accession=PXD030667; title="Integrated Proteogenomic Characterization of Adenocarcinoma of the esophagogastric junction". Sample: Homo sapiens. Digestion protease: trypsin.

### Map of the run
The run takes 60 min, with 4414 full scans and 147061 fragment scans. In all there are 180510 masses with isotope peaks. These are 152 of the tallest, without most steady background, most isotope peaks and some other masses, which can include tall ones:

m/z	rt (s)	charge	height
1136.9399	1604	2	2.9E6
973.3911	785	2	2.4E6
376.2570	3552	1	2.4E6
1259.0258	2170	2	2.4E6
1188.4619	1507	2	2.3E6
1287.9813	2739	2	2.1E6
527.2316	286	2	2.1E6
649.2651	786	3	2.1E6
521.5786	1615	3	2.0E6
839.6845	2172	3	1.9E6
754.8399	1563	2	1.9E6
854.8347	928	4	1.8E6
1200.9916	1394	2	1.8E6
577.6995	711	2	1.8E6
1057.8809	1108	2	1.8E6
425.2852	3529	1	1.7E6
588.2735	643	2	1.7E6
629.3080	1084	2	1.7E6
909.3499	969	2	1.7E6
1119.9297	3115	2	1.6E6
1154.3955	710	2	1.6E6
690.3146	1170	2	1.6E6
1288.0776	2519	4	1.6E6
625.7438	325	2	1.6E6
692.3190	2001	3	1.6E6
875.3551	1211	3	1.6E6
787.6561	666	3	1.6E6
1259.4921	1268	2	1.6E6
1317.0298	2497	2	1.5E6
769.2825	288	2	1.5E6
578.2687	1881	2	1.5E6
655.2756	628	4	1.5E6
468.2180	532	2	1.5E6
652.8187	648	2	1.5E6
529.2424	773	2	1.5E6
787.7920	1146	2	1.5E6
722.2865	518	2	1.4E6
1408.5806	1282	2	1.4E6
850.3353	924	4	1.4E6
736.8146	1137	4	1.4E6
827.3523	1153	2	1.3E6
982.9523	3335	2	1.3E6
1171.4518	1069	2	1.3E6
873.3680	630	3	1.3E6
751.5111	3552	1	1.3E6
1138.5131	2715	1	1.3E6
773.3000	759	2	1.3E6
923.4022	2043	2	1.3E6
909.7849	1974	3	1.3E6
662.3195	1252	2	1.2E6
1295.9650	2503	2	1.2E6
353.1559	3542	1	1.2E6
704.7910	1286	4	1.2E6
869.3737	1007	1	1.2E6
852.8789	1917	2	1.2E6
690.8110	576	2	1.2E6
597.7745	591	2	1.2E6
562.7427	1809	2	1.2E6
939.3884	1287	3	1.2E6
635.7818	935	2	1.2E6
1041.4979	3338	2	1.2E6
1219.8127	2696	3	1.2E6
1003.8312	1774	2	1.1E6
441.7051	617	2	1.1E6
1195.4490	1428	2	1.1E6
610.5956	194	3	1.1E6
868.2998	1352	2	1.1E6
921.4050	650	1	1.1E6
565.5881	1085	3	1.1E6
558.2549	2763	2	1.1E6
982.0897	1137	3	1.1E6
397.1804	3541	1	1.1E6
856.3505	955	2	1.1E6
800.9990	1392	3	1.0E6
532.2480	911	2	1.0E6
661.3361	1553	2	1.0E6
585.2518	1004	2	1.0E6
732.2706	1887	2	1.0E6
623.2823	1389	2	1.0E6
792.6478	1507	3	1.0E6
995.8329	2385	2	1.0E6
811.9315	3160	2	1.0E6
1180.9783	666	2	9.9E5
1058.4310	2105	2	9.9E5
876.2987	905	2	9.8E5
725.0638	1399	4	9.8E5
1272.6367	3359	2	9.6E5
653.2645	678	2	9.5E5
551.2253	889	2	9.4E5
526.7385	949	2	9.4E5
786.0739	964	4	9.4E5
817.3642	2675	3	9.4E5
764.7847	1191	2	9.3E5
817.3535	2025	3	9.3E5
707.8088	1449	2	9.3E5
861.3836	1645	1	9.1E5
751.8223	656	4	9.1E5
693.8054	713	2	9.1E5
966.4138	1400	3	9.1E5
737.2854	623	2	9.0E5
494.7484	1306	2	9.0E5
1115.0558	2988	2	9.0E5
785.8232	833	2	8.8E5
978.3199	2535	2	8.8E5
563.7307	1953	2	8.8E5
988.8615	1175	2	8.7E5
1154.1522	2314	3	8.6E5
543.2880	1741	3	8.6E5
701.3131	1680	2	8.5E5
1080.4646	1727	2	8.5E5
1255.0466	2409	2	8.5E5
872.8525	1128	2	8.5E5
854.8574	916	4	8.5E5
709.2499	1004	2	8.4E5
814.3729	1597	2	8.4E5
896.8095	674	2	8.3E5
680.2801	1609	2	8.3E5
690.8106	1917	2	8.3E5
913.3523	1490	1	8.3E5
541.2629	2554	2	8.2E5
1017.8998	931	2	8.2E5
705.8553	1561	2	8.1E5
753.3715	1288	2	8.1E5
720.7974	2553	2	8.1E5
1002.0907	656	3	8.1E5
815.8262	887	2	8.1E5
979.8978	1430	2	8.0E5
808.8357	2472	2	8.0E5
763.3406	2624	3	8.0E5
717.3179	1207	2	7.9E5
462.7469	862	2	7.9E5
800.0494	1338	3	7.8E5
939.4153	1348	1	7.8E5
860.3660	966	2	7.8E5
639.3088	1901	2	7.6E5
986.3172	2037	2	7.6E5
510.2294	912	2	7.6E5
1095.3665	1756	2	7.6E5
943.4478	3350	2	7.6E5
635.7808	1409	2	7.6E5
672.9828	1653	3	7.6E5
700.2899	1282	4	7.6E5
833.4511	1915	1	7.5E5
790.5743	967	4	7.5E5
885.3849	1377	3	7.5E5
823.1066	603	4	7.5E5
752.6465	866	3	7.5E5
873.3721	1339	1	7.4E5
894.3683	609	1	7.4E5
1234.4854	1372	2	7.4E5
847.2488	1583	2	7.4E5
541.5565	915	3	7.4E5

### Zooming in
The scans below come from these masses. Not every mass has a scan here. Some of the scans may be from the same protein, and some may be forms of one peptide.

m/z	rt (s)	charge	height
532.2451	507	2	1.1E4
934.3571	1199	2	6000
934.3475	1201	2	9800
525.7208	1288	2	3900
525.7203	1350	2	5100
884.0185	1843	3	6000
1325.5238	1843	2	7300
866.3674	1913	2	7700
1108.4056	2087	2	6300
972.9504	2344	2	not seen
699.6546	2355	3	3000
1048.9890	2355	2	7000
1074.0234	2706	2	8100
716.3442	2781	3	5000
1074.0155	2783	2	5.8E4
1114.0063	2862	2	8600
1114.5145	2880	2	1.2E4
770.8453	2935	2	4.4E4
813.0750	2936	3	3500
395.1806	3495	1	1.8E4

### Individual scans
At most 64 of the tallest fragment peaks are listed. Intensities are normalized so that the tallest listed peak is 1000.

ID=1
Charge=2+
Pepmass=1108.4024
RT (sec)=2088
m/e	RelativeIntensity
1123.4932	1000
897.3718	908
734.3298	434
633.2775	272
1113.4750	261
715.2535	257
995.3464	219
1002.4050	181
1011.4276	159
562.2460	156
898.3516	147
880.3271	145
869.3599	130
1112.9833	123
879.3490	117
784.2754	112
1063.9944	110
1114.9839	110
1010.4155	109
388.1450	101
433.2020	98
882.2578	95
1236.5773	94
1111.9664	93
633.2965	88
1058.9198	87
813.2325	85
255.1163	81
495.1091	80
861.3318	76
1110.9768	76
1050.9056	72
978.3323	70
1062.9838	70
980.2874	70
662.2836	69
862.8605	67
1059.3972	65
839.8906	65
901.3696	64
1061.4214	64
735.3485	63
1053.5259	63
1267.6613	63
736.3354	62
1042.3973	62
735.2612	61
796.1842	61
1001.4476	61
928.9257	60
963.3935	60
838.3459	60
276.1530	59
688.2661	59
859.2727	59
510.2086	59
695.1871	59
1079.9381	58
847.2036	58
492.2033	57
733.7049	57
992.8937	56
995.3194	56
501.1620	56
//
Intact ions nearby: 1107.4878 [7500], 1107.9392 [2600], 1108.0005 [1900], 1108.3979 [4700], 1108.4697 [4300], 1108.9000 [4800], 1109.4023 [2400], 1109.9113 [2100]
Best match: DSGQES[Phospho]ES[Phospho]IPEYTAEEER
Estimated probability: 95%
Assignments:
  1123.49 y9
  734.33 y6
  633.28 y5
  715.25 b7-H3PO4
  995.35 b9-H3PO4
  562.25 y4
  388.15 b4
  433.20 y3
  882.26 b8-H3PO4
  1236.58 y10
  813.23 b7
  1050.91 y17²⁺
  1059.40 parent-H3PO4²⁺

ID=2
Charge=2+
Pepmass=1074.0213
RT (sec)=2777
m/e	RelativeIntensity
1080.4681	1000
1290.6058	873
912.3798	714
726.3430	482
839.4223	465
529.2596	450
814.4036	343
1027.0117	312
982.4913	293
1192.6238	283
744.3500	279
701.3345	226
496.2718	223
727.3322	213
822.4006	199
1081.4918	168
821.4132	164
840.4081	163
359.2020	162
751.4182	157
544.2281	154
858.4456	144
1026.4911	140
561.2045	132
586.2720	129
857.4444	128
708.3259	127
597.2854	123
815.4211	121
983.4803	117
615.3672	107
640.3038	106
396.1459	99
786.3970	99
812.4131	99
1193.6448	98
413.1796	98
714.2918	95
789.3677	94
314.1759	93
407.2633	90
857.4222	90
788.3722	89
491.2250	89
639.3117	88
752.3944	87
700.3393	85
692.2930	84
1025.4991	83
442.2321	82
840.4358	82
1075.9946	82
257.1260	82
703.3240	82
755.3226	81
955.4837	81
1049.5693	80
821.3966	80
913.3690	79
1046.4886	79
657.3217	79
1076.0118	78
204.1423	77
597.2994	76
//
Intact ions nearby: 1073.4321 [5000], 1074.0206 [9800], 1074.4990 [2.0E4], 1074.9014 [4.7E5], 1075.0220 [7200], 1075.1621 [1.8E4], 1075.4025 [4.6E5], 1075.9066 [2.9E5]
Best match: ALEQSQSLPLPAPTSTS[Phospho]PSR
Estimated probability: 80%
Next best: ALEQSQSLPLPAPTS[Phospho]TSPSR (10%); ALEQSQSLPLPAPTST[Phospho]SPSR (5%)
Assignments for the first candidate:
  1080.47 y10
  1290.61 y12
  912.38 y8
  726.34 b7-H2O
  839.42 b8-H2O
  529.26 b5
  814.40 y8-H3PO4
  982.49 y10-H3PO4
  1192.62 y12-H3PO4
  744.35 b7
  727.33 b7-NH3
  840.41 b8-NH3
  359.20 y3
  857.44 b8
  597.29 y11²⁺
  640.30 b6-NH3
  714.29 y6
  314.18 b3
  639.31 b6-H2O
  442.23 b4
  1049.57 b10-H2O
  657.32 b6

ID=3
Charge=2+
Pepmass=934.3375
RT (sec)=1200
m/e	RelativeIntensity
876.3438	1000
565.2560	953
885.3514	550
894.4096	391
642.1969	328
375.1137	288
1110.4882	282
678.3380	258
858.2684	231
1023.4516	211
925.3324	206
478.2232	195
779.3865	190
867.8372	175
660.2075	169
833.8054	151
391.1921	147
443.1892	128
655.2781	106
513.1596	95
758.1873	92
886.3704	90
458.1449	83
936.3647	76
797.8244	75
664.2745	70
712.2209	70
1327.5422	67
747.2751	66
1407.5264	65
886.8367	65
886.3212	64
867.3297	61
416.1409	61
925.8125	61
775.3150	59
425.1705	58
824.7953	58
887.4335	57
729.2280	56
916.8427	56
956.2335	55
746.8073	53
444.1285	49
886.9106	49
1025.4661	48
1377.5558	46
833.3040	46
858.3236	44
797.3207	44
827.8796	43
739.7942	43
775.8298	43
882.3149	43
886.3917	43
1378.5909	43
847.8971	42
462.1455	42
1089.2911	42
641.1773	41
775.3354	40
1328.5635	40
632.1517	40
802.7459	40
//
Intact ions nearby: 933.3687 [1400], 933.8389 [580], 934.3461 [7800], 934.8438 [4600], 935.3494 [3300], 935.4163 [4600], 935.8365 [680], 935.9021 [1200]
Best match: SDGDSS[Phospho]ESEDTLSSSER
Estimated probability: 90%
Next best: SDGDS[Phospho]SESEDTLSSSER (10%)
Assignments for the first candidate:
  565.26 y5
  885.35 parent-H3PO4²⁺
  894.41 y8
  375.11 b4
  1110.49 y10
  678.34 y6
  1023.45 y9
  925.33 parent-H2O²⁺
  478.22 y4
  779.39 y7
  660.21 b7-H3PO4
  391.19 y3
  758.19 b7
  747.28 y13²⁺
  824.80 y15-NH3²⁺
  833.30 y15²⁺
  882.31 y16-NH3²⁺
  462.15 b5
  1089.29 b10

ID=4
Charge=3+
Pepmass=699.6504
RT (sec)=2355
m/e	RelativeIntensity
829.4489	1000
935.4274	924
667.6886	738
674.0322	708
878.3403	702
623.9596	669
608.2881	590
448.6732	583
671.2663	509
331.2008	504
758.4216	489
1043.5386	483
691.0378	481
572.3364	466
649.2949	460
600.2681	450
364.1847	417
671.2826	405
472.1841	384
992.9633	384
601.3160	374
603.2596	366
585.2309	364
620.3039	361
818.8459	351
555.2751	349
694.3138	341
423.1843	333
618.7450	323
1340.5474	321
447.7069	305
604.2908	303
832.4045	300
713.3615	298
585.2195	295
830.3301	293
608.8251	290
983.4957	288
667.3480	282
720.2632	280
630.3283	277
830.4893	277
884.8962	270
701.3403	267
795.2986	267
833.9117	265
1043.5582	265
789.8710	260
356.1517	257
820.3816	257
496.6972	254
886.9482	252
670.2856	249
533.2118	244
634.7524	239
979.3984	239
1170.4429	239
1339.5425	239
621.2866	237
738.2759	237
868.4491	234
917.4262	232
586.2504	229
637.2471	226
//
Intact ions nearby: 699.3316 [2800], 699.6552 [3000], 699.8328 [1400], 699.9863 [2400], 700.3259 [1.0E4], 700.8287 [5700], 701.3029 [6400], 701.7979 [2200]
Best match: RSS[Phospho]PETGTTGDVAWQISPK
Estimated probability: 80%
Next best: RS[Phospho]SPETGTTGDVAWQISPK (20%)
Assignments for the first candidate:
  829.45 y7
  878.34 b8-H2O
  448.67 b8²⁺
  331.20 y3
  758.42 y6
  572.34 y5
  601.32 y11²⁺
  585.23 b11²⁺
  818.85 b15-NH3²⁺
  1340.55 b13 M+1
  720.26 b6-H2O
  795.30 b7
  1043.56 y9
  670.29 b13²⁺
  634.75 b12²⁺
  979.40 b9-H2O
  1339.54 b13
  621.29 b13-H3PO4²⁺
  738.28 b6

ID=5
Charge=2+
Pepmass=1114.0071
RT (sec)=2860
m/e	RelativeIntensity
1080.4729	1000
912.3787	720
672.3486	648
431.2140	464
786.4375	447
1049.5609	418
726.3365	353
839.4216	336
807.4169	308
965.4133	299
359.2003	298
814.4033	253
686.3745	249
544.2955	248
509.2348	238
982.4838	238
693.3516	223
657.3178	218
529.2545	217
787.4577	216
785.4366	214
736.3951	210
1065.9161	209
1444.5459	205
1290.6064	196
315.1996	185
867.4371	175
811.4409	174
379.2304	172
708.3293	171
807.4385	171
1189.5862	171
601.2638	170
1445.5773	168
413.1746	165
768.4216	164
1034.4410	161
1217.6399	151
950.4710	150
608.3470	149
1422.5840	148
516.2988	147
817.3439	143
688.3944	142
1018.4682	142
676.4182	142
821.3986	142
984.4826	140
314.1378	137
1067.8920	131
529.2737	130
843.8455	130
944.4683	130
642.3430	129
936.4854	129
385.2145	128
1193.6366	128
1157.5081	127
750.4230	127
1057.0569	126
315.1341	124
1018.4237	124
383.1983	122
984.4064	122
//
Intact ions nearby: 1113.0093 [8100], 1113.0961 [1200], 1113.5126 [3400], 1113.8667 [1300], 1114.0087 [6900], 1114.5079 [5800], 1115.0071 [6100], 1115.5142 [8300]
Best match: ALEQSQS[Phospho]LPLPAPTSTS[Phospho]PSR
Estimated probability: 70%
Next best: ALEQSQS[Phospho]LPLPAPTST[Phospho]SPSR (5%); ALEQSQS[Phospho]LPLPAPTS[Phospho]TSPSR (5%)
Assignments for the first candidate:
  1080.47 y10
  912.38 y8
  1049.56 b10-H3PO4
  726.34 b7-H3PO4
  839.42 b8-H3PO4
  965.41 y9-H2O
  359.20 y3
  814.40 y8-H3PO4
  982.48 y10-H3PO4
  693.35 y13-H2O²⁺
  657.32 b6
  529.25 b5
  1290.61 y12
  379.23 int(PLPA)
  1034.44 b9
  1217.64 b12-H3PO4
  529.27 y5-H3PO4
  936.49 b9-H3PO4

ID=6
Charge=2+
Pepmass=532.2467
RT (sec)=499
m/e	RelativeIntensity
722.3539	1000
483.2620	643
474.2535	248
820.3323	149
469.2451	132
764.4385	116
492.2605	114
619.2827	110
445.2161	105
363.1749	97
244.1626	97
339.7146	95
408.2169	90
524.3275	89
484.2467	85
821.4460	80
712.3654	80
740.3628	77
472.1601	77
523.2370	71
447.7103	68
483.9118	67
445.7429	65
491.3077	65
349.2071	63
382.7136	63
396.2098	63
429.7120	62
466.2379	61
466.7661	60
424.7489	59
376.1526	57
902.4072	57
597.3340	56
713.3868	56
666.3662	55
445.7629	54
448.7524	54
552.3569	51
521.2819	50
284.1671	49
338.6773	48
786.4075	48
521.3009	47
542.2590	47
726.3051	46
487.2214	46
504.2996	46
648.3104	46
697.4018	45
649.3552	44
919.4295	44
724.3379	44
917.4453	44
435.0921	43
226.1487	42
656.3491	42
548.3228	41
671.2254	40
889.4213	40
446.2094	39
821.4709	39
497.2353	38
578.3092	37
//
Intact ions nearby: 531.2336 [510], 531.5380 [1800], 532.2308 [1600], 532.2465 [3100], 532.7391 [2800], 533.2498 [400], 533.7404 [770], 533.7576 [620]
Best match: GSGSRPPT[Phospho]PK
Estimated probability: 99%
Assignments:
  722.35 b8-H3PO4
  483.26 parent-H3PO4²⁺
  820.33 b8
  764.44 y7-H3PO4
  619.28 y5
  445.22 b5
  244.16 y2
  523.24 parent-H2O²⁺
  902.41 y8-NH3
  521.30 y5-H3PO4
  542.26 b6
  919.43 y8
  821.47 y8-H3PO4

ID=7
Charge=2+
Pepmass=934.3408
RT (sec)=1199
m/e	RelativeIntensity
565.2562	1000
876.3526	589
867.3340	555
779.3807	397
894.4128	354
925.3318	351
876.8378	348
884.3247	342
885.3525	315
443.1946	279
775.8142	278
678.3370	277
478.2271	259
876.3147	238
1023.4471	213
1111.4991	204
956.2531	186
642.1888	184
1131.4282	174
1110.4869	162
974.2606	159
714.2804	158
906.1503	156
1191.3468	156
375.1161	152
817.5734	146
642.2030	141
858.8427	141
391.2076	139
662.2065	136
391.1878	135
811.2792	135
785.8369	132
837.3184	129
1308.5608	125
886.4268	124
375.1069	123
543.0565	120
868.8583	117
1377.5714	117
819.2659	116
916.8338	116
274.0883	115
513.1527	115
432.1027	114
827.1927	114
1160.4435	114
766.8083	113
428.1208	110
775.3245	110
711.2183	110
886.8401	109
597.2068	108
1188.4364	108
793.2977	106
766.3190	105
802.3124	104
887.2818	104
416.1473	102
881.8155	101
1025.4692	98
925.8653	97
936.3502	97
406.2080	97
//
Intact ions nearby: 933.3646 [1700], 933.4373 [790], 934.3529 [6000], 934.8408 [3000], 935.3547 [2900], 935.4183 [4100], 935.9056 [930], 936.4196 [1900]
The same precursor as scan 3 and at about the same time. Recurring here: scan 3's y3, y4, y5, y6, y7, y8, y9 and y10.
Best match: SDGDSS[Phospho]ESEDTLSSSER
Estimated probability: 80%
Next best: SDGDS[Phospho]SESEDTLSSSER (20%)
Assignments for the first candidate:
  565.26 y5
  779.38 y7
  894.41 y8
  925.33 parent-H2O²⁺
  885.35 parent-H3PO4²⁺
  678.34 y6
  478.23 y4
  1023.45 y9
  1111.50 y10 M+1
  956.25 b9-H2O
  1110.49 y10
  974.26 b9
  375.12 b4
  391.19 y3
  1308.56 y12-H3PO4
  827.19 b8-H2O
  881.82 y16-H2O²⁺

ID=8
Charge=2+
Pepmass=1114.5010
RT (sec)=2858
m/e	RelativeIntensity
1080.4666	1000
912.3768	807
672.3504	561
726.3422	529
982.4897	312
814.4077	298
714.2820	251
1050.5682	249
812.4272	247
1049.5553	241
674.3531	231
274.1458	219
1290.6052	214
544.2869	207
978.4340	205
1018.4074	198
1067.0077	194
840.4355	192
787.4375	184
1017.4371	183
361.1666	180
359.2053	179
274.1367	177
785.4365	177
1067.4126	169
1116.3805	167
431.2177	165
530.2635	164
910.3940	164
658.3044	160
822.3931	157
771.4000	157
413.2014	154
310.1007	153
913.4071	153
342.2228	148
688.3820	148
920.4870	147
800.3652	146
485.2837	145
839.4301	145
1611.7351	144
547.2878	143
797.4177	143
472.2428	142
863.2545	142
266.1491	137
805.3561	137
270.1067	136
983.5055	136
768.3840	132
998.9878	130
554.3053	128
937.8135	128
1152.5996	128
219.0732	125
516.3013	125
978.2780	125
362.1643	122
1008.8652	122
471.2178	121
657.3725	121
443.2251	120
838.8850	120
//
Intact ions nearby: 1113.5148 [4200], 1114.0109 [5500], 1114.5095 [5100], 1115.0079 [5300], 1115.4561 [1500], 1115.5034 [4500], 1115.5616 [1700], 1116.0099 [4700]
Best match: ALEQSQS[Phospho]LPLPAPTSTS[Phospho]PSR via the M+1 peak
Estimated probability: 35%
Next best: ALEQSQS[Phospho]LPLPAPTS[Phospho]TSPSR via the M+1 peak (30%); ALEQS[Phospho]QSLPLPAPTSTS[Phospho]PSR via the M+1 peak (10%); ALEQS[Phospho]QSLPLPAPTS[Phospho]TSPSR via the M+1 peak (10%)
Assignments for the first candidate:
  1080.47 y10
  912.38 y8
  726.34 b7-H3PO4
  982.49 y10-H3PO4
  814.41 y8-H3PO4
  714.28 y6
  1049.56 b10-H3PO4
  1290.61 y12
  840.44 b8-H3PO4 M+1
  1017.44 b9-NH3
  359.21 y3
  839.43 b8-H3PO4
  266.15 int(PAP)

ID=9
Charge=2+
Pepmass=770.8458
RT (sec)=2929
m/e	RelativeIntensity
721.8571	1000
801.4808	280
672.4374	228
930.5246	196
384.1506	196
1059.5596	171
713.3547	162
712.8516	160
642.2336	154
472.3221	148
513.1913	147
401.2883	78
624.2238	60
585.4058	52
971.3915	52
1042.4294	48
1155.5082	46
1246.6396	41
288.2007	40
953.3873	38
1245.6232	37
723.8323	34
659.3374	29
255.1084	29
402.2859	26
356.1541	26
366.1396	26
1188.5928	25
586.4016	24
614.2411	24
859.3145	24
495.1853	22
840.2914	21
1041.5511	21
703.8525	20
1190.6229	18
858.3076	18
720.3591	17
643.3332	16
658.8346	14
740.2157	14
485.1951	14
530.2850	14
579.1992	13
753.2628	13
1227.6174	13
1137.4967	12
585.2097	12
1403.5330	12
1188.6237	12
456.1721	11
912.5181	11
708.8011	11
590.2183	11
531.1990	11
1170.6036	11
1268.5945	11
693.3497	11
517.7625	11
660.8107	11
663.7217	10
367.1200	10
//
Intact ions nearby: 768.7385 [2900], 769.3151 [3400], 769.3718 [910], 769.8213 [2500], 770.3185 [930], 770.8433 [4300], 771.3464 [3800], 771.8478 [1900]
Best match: GS[Phospho]AGEEEESLAILR
Estimated probability: 99%
Assignments:
  721.86 parent-H3PO4²⁺
  801.48 y7
  672.44 y6
  930.52 y8
  384.15 b5-H3PO4
  1059.56 y9
  642.23 b7-H3PO4
  472.32 y4
  513.19 b6-H3PO4
  401.29 y3
  585.41 y5
  971.39 b10-H3PO4
  1042.43 b11-H3PO4
  1155.51 b12-H3PO4
  288.20 y2
  1245.62 y11
  255.11 b4-H3PO4
  1041.55 y9-H2O
  858.31 b9-H3PO4
  658.83 y12²⁺
  740.22 b7
  530.29 y9²⁺
  1227.62 y11-H2O
  1188.62 y10
  912.52 y8-H2O
  1170.60 y10-H2O
  1268.59 b13-H3PO4
  693.35 y13-H3PO4²⁺

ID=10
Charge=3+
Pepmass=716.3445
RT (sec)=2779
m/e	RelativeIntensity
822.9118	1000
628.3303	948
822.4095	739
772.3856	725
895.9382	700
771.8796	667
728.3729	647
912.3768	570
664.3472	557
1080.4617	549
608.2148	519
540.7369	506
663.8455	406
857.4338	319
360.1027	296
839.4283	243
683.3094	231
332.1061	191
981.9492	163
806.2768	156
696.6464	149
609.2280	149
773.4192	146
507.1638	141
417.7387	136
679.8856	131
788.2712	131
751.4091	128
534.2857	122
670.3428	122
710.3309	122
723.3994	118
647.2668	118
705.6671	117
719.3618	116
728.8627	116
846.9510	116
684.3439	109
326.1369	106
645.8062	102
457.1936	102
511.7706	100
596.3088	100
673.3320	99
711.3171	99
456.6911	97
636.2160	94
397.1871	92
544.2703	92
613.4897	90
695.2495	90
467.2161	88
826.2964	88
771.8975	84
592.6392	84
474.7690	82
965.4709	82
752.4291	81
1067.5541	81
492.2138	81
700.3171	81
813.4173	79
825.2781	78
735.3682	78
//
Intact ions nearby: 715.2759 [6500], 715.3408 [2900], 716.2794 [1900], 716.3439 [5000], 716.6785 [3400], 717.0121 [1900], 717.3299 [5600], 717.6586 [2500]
Best match: ALEQSQSLPLPAPTSTS[Phospho]PSR
Estimated probability: 55%
Next best: ALEQSQSLPLPAPTS[Phospho]TSPSR (15%); ALEQSQSLPLPAPTST[Phospho]SPSR (10%); ALEQSQSLPLPAPTSTSPS[Phospho]R (5%)
Assignments for the first candidate:
  912.38 y8
  1080.46 y10
  540.74 y10²⁺
  857.43 b8
  839.43 b8-H2O
  981.95 y18²⁺
  609.23 y5-H2O
  710.33 parent-H2O³⁺
  645.81 y12²⁺
  457.19 y8²⁺ M+1
  456.69 y8²⁺
  1067.55 b10
  492.21 y9²⁺

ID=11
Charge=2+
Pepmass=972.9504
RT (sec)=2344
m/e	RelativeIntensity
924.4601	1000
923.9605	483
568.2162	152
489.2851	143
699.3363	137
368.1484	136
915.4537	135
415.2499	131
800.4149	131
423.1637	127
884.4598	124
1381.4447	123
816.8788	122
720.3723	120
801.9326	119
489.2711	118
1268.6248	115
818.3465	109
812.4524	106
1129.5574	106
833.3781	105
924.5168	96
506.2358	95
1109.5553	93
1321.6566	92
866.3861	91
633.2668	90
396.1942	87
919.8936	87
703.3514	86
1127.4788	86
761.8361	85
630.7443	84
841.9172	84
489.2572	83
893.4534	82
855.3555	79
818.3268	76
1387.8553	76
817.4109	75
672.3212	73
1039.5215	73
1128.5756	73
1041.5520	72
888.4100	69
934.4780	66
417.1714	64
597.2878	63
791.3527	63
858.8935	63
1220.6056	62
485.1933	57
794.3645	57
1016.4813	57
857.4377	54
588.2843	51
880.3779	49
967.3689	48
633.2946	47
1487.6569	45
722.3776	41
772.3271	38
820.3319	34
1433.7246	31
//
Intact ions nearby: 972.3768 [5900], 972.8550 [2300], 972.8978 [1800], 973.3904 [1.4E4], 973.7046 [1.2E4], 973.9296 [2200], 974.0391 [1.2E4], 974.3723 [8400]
Best match: LTLS[Phospho]EGHPETPVDGDLGK
Estimated probability: 50%
Next best: LT[Phospho]LSEGHPETPVDGDLGK (40%)
Assignments for the first candidate:
  924.46 parent-H3PO4²⁺ M+1
  923.96 parent-H3PO4²⁺
  800.41 y8
  720.37 b7-H3PO4
  489.27 y5
  818.35 b7
  1109.56 y11-H2O
  1321.66 y13
  703.35 y7
  1127.48 b10-H2O
  817.41 b8-H3PO4
  597.29 int(PVDGDL)

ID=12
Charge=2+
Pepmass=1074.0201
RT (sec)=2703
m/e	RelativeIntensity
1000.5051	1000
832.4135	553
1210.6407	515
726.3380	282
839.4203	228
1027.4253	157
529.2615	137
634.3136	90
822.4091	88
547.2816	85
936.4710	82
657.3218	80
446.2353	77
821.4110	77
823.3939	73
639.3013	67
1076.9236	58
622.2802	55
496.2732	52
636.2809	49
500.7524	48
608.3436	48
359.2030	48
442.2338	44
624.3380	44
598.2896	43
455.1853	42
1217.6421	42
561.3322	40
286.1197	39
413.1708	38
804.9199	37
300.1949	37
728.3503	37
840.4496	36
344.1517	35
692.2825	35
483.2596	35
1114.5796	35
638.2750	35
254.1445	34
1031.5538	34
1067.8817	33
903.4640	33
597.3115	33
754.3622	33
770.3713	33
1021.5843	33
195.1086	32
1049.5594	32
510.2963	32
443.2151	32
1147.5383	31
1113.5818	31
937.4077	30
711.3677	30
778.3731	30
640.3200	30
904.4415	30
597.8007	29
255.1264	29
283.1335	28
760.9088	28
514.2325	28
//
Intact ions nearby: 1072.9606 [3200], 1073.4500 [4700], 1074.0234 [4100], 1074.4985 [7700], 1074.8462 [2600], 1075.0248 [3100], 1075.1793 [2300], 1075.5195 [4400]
Best match: ALEQSQS[Phospho]LPLPAPTSTSPSR
Estimated probability: 99%
Assignments:
  1000.51 y10
  832.41 y8
  1210.64 y12
  726.34 b7-H3PO4
  839.42 b8-H3PO4
  529.26 b5
  634.31 y6
  547.28 y5
  936.47 b9-H3PO4
  657.32 b6
  446.24 y4
  639.30 b6-H2O
  500.75 y10²⁺
  359.20 y3
  442.23 b4
  1217.64 b12-H3PO4
  1114.58 y11 M+1
  903.46 y9
  597.31 y12-NH3²⁺
  1049.56 b10-H3PO4
  1147.54 b10
  1113.58 y11
  937.41 b8
  760.91 y15-H3PO4²⁺

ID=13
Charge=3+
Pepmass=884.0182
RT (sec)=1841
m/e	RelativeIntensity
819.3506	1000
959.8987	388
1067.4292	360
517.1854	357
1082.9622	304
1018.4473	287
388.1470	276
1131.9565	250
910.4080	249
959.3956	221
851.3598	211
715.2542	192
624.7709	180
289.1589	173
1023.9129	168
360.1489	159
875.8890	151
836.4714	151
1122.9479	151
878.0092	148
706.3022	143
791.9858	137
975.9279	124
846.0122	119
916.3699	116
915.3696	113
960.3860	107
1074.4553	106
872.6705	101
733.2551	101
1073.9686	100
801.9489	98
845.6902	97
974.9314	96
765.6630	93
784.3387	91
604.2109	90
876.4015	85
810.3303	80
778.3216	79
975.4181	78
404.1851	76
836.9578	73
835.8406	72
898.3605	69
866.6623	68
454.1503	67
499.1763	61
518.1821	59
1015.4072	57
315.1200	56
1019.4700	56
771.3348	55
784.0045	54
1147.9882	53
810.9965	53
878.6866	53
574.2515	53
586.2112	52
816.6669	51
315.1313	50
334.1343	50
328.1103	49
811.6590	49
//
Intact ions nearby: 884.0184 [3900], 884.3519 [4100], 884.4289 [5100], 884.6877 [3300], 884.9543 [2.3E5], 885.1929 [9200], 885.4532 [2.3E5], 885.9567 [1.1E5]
Best match: DSGQESES[Phospho]IPEYTAEEEREDNR
Estimated probability: 99%
Assignments:
  819.35 y13²⁺
  959.90 y15²⁺ M+1
  1067.43 y17²⁺
  517.19 b5
  1082.96 y18-H3PO4²⁺
  1018.45 y17-H3PO4²⁺
  388.15 b4
  1131.96 y18²⁺
  910.41 y15-H3PO4²⁺
  959.40 y15²⁺
  851.36 parent-H3PO4³⁺
  715.25 b7-H2O
  624.77 y10²⁺
  289.16 y2
  1023.91 y16²⁺
  360.15 a4
  875.89 y14²⁺
  1122.95 y18-H2O²⁺
  878.01 parent-H2O³⁺
  706.30 y11²⁺
  916.37 b9-H3PO4 M+1
  915.37 b9-H3PO4
  733.26 b7
  974.93 y16-H3PO4²⁺
  604.21 b6
  810.33 y13-H2O²⁺
  404.19 y3
  499.18 b5-H2O
  1015.41 y16-NH3²⁺
  574.25 y9²⁺
  586.21 b6-H2O

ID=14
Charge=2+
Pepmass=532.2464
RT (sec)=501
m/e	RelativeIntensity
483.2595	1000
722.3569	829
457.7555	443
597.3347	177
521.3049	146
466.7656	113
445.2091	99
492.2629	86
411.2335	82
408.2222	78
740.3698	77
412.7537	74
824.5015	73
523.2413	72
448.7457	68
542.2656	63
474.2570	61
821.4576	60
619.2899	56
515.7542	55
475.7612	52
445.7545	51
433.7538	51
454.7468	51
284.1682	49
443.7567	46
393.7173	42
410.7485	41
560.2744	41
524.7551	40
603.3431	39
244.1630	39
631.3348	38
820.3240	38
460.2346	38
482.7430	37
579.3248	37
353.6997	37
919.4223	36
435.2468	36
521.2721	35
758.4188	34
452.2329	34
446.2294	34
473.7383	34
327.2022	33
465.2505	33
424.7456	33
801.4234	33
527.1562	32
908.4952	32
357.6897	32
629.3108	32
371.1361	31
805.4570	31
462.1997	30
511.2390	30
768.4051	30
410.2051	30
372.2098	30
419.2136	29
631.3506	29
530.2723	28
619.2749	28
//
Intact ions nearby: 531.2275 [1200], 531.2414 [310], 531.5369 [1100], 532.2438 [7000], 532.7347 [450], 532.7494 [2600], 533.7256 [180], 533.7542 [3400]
The same precursor as scan 6 and at about the same time. Shared peaks include scan 6's b5, b6, b8, y2, y5 and y8.
Best match: GSGSRPPT[Phospho]PK
Estimated probability: 99%
Assignments:
  483.26 parent-H3PO4²⁺
  722.36 b8-H3PO4
  521.30 y5-H3PO4
  445.21 b5
  411.23 y8-H3PO4²⁺
  523.24 parent-H2O²⁺
  542.27 b6
  821.46 y8-H3PO4
  619.29 y5
  454.75 y9-H3PO4²⁺
  244.16 y2
  820.32 b8
  919.42 y8
  327.20 y3-H3PO4
  908.50 y9-H3PO4
  410.21 b9-H3PO4²⁺

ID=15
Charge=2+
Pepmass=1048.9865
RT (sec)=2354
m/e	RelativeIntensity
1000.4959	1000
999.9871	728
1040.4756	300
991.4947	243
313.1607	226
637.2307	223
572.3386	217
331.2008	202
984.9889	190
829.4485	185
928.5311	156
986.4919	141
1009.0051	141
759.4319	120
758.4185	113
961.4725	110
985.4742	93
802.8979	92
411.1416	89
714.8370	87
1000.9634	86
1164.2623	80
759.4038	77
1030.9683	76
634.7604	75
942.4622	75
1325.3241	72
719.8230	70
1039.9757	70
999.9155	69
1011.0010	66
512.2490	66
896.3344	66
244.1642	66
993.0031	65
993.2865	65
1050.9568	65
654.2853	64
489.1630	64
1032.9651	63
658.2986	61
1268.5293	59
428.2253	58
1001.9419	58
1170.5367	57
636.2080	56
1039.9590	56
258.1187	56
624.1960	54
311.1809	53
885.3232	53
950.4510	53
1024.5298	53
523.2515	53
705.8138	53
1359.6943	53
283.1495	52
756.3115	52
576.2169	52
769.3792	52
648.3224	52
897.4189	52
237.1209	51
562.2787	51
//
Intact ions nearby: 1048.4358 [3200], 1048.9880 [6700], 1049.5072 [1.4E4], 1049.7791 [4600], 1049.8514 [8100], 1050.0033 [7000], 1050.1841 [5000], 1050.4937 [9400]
Best match: RSS[Phospho]PETGTTGDVAWQISPK
Estimated probability: 85%
Next best: RS[Phospho]SPETGTTGDVAWQISPK (10%)
Assignments for the first candidate:
  1000.50 parent-H3PO4²⁺ M+1
  999.99 parent-H3PO4²⁺
  1040.48 parent-NH3²⁺
  313.16 b3-H3PO4
  637.23 b5
  572.34 y5
  331.20 y3
  829.45 y7
  928.53 y8
  758.42 y6
  411.14 b3
  634.76 b12²⁺
  1039.98 parent-H2O²⁺
  896.33 b8
  244.16 y2
  1268.53 b12
  428.23 int(WQI)
  1170.54 b12-H3PO4
  1359.69 y13
  576.22 b11-H2O²⁺

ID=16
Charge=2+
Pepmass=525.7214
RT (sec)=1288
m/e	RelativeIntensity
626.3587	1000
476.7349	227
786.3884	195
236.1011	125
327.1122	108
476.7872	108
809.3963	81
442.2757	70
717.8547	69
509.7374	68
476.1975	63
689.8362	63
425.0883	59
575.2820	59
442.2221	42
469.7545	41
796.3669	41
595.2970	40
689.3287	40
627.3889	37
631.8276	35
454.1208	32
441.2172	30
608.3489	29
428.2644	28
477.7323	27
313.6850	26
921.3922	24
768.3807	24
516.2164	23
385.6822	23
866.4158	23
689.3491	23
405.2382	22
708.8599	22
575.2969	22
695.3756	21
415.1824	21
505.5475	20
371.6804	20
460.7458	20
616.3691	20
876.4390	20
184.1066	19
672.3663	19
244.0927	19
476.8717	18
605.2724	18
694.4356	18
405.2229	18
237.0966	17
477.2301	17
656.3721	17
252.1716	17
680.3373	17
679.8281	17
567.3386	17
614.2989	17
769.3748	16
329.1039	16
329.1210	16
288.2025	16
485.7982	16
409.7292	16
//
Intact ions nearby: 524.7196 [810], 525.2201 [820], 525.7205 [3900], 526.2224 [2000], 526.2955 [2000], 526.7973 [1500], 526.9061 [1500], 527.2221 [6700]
Best match: S[Phospho]PC[Carbamidomethyl]PSPGIR
Estimated probability: 99%
Assignments:
  626.36 y6
  476.73 parent-H3PO4²⁺
  786.39 y7
  327.11 b3-H3PO4
  442.28 y4
  425.09 b3
  442.22 y8²⁺
  608.35 y6-H2O
  313.69 y6²⁺
  768.38 y7-H2O
  866.42 y8-NH3
  288.20 y2

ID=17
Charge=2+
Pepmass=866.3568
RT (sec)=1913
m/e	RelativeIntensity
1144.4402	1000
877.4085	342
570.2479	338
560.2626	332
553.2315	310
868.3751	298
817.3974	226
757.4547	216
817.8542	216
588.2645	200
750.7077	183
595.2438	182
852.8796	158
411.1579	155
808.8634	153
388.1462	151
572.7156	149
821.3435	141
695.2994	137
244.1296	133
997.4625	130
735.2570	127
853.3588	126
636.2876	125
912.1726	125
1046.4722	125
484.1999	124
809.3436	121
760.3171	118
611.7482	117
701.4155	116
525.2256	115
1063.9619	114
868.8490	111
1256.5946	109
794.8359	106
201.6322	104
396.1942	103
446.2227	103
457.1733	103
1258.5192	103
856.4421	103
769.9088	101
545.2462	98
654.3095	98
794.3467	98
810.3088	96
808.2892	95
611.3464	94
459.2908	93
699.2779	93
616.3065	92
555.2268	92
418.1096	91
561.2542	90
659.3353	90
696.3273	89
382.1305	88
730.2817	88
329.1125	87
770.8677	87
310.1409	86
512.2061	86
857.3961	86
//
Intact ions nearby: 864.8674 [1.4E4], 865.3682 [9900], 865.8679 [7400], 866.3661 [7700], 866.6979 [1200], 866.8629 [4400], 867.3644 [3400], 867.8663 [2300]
Best match: GSENSLPGAGS[Phospho]SGNFDR
Estimated probability: 75%
Next best: GSENSLPGAGSS[Phospho]GNFDR (15%)
Assignments for the first candidate:
  1144.44 y11
  570.25 b6-H2O
  560.26 a6
  588.26 b6
  388.15 b4
  572.72 y11²⁺
  821.34 y8-H3PO4
  695.30 y6
  853.36 b10-NH3
  1046.47 y11-H3PO4
  457.17 b5-H2O

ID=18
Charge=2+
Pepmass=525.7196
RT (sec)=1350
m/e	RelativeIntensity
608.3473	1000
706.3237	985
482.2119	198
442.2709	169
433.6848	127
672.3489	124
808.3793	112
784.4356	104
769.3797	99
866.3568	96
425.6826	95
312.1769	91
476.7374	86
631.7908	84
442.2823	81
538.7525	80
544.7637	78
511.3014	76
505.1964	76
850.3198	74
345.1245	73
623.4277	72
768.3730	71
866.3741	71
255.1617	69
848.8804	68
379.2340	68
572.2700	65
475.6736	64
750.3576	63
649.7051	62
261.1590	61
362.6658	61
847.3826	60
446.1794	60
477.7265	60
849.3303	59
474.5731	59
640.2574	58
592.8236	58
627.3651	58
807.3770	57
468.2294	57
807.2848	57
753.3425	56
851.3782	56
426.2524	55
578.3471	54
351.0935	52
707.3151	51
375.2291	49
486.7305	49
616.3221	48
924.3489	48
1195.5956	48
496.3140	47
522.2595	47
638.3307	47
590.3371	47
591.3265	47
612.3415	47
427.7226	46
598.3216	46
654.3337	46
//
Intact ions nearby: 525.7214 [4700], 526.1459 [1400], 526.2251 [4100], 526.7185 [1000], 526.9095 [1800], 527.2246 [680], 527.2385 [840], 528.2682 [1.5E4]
Best match: SPC[Carbamidomethyl]PS[Phospho]PGIR
Estimated probability: 99%
Assignments:
  608.35 y6-H3PO4
  706.32 y6
  482.21 y8²⁺
  433.68 y7²⁺
  866.36 y7
  476.74 parent-H3PO4²⁺
  442.28 y4
  511.30 y5-H3PO4
  345.12 b3
  768.37 y7-H3PO4
  849.33 y7-NH3

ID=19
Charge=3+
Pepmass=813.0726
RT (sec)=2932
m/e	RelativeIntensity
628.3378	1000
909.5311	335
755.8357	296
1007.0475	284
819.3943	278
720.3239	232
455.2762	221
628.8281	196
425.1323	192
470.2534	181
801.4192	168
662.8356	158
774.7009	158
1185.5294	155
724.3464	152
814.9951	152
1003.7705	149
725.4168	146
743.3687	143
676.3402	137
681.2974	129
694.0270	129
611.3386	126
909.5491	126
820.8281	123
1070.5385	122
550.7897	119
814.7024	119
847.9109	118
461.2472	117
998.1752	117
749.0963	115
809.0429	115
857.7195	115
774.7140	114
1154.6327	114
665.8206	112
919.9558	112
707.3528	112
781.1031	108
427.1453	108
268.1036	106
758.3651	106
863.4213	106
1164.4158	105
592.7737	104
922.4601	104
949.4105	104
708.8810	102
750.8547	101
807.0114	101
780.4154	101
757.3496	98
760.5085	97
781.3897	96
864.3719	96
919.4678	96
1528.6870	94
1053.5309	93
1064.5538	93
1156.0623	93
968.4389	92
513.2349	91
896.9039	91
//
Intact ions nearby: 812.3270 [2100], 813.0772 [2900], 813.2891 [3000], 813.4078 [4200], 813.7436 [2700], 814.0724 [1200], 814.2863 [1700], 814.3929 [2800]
Best match: KT[Phospho]DPLSLEGYVSSAPLTKPPEK
Estimated probability: 70%
Next best: KTDPLSLEGY[Phospho]VSSAPLTKPPEK (10%)
Assignments for the first candidate:
  755.84 b14-H2O²⁺
  1007.05 y19²⁺
  720.32 b13-H2O²⁺
  455.28 y8²⁺
  470.25 y4
  909.55 y8
  1154.63 y11
  592.77 b10²⁺
  708.88 y13²⁺
  780.42 parent-H3PO4³⁺
  1528.69 b14
  1064.55 y20²⁺

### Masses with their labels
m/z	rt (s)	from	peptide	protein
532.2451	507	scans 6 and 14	GSGSRPPT[Phospho]PK	VRK3
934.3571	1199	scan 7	SDGDSS[Phospho]ESEDTLSSSER (site uncertain)	VRK3
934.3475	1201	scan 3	SDGDSS[Phospho]ESEDTLSSSER (site uncertain)	VRK3
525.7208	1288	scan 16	S[Phospho]PC[Carbamidomethyl]PSPGIR	MCF2L
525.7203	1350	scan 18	SPC[Carbamidomethyl]PS[Phospho]PGIR	MCF2L
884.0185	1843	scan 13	DSGQESES[Phospho]IPEYTAEEEREDNR	PRUNE2
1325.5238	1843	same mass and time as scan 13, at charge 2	DSGQESES[Phospho]IPEYTAEEEREDNR	PRUNE2
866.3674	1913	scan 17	GSENSLPGAGS[Phospho]SGNFDR (site uncertain)	PRUNE2
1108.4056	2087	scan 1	DSGQES[Phospho]ES[Phospho]IPEYTAEEER	PRUNE2
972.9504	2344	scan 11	LTLS[Phospho]EGHPETPVDGDLGK (site uncertain)	PRUNE2
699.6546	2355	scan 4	RSS[Phospho]PETGTTGDVAWQISPK (site uncertain)	PRUNE2
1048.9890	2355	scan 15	RSS[Phospho]PETGTTGDVAWQISPK (site uncertain)	PRUNE2
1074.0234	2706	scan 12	ALEQSQS[Phospho]LPLPAPTSTSPSR	MCF2L
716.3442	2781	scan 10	ALEQSQSLPLPAPTSTS[Phospho]PSR (site uncertain)	MCF2L
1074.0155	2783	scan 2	ALEQSQSLPLPAPTSTS[Phospho]PSR (site uncertain)	MCF2L
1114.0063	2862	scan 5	ALEQSQS[Phospho]LPLPAPTSTS[Phospho]PSR (site uncertain)	MCF2L
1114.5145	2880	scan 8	ALEQSQS[Phospho]LPLPAPTSTS[Phospho]PSR via the M+1 peak (site uncertain)	MCF2L
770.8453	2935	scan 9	GS[Phospho]AGEEEESLAILR	MCF2L
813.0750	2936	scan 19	KT[Phospho]DPLSLEGYVSSAPLTKPPEK (site uncertain)	MCF2L
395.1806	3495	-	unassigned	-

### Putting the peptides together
- Scans 1, 4, 11, 13, 15 and 17: 5 peptides of Protein prune homolog 2 (PRUNE2, Q8WUY3). These scans cover residues 1517-1533, 1787-1805, 2322-2339 and 2859-2880 of its 3088 residues.
- Scans 2, 5, 8, 9, 10, 12, 16, 18 and 19: 4 peptides of Guanine nucleotide exchange factor DBS (MCF2L, O15068). These scans cover residues 578-586, 619-632, 959-978 and 991-1012 of its 1137 residues.
- Scans 3, 6, 7 and 14: 2 peptides of Serine/threonine-protein kinase VRK3 (VRK3, Q8IV63). These scans cover residues 78-94 and 97-106 of its 474 residues.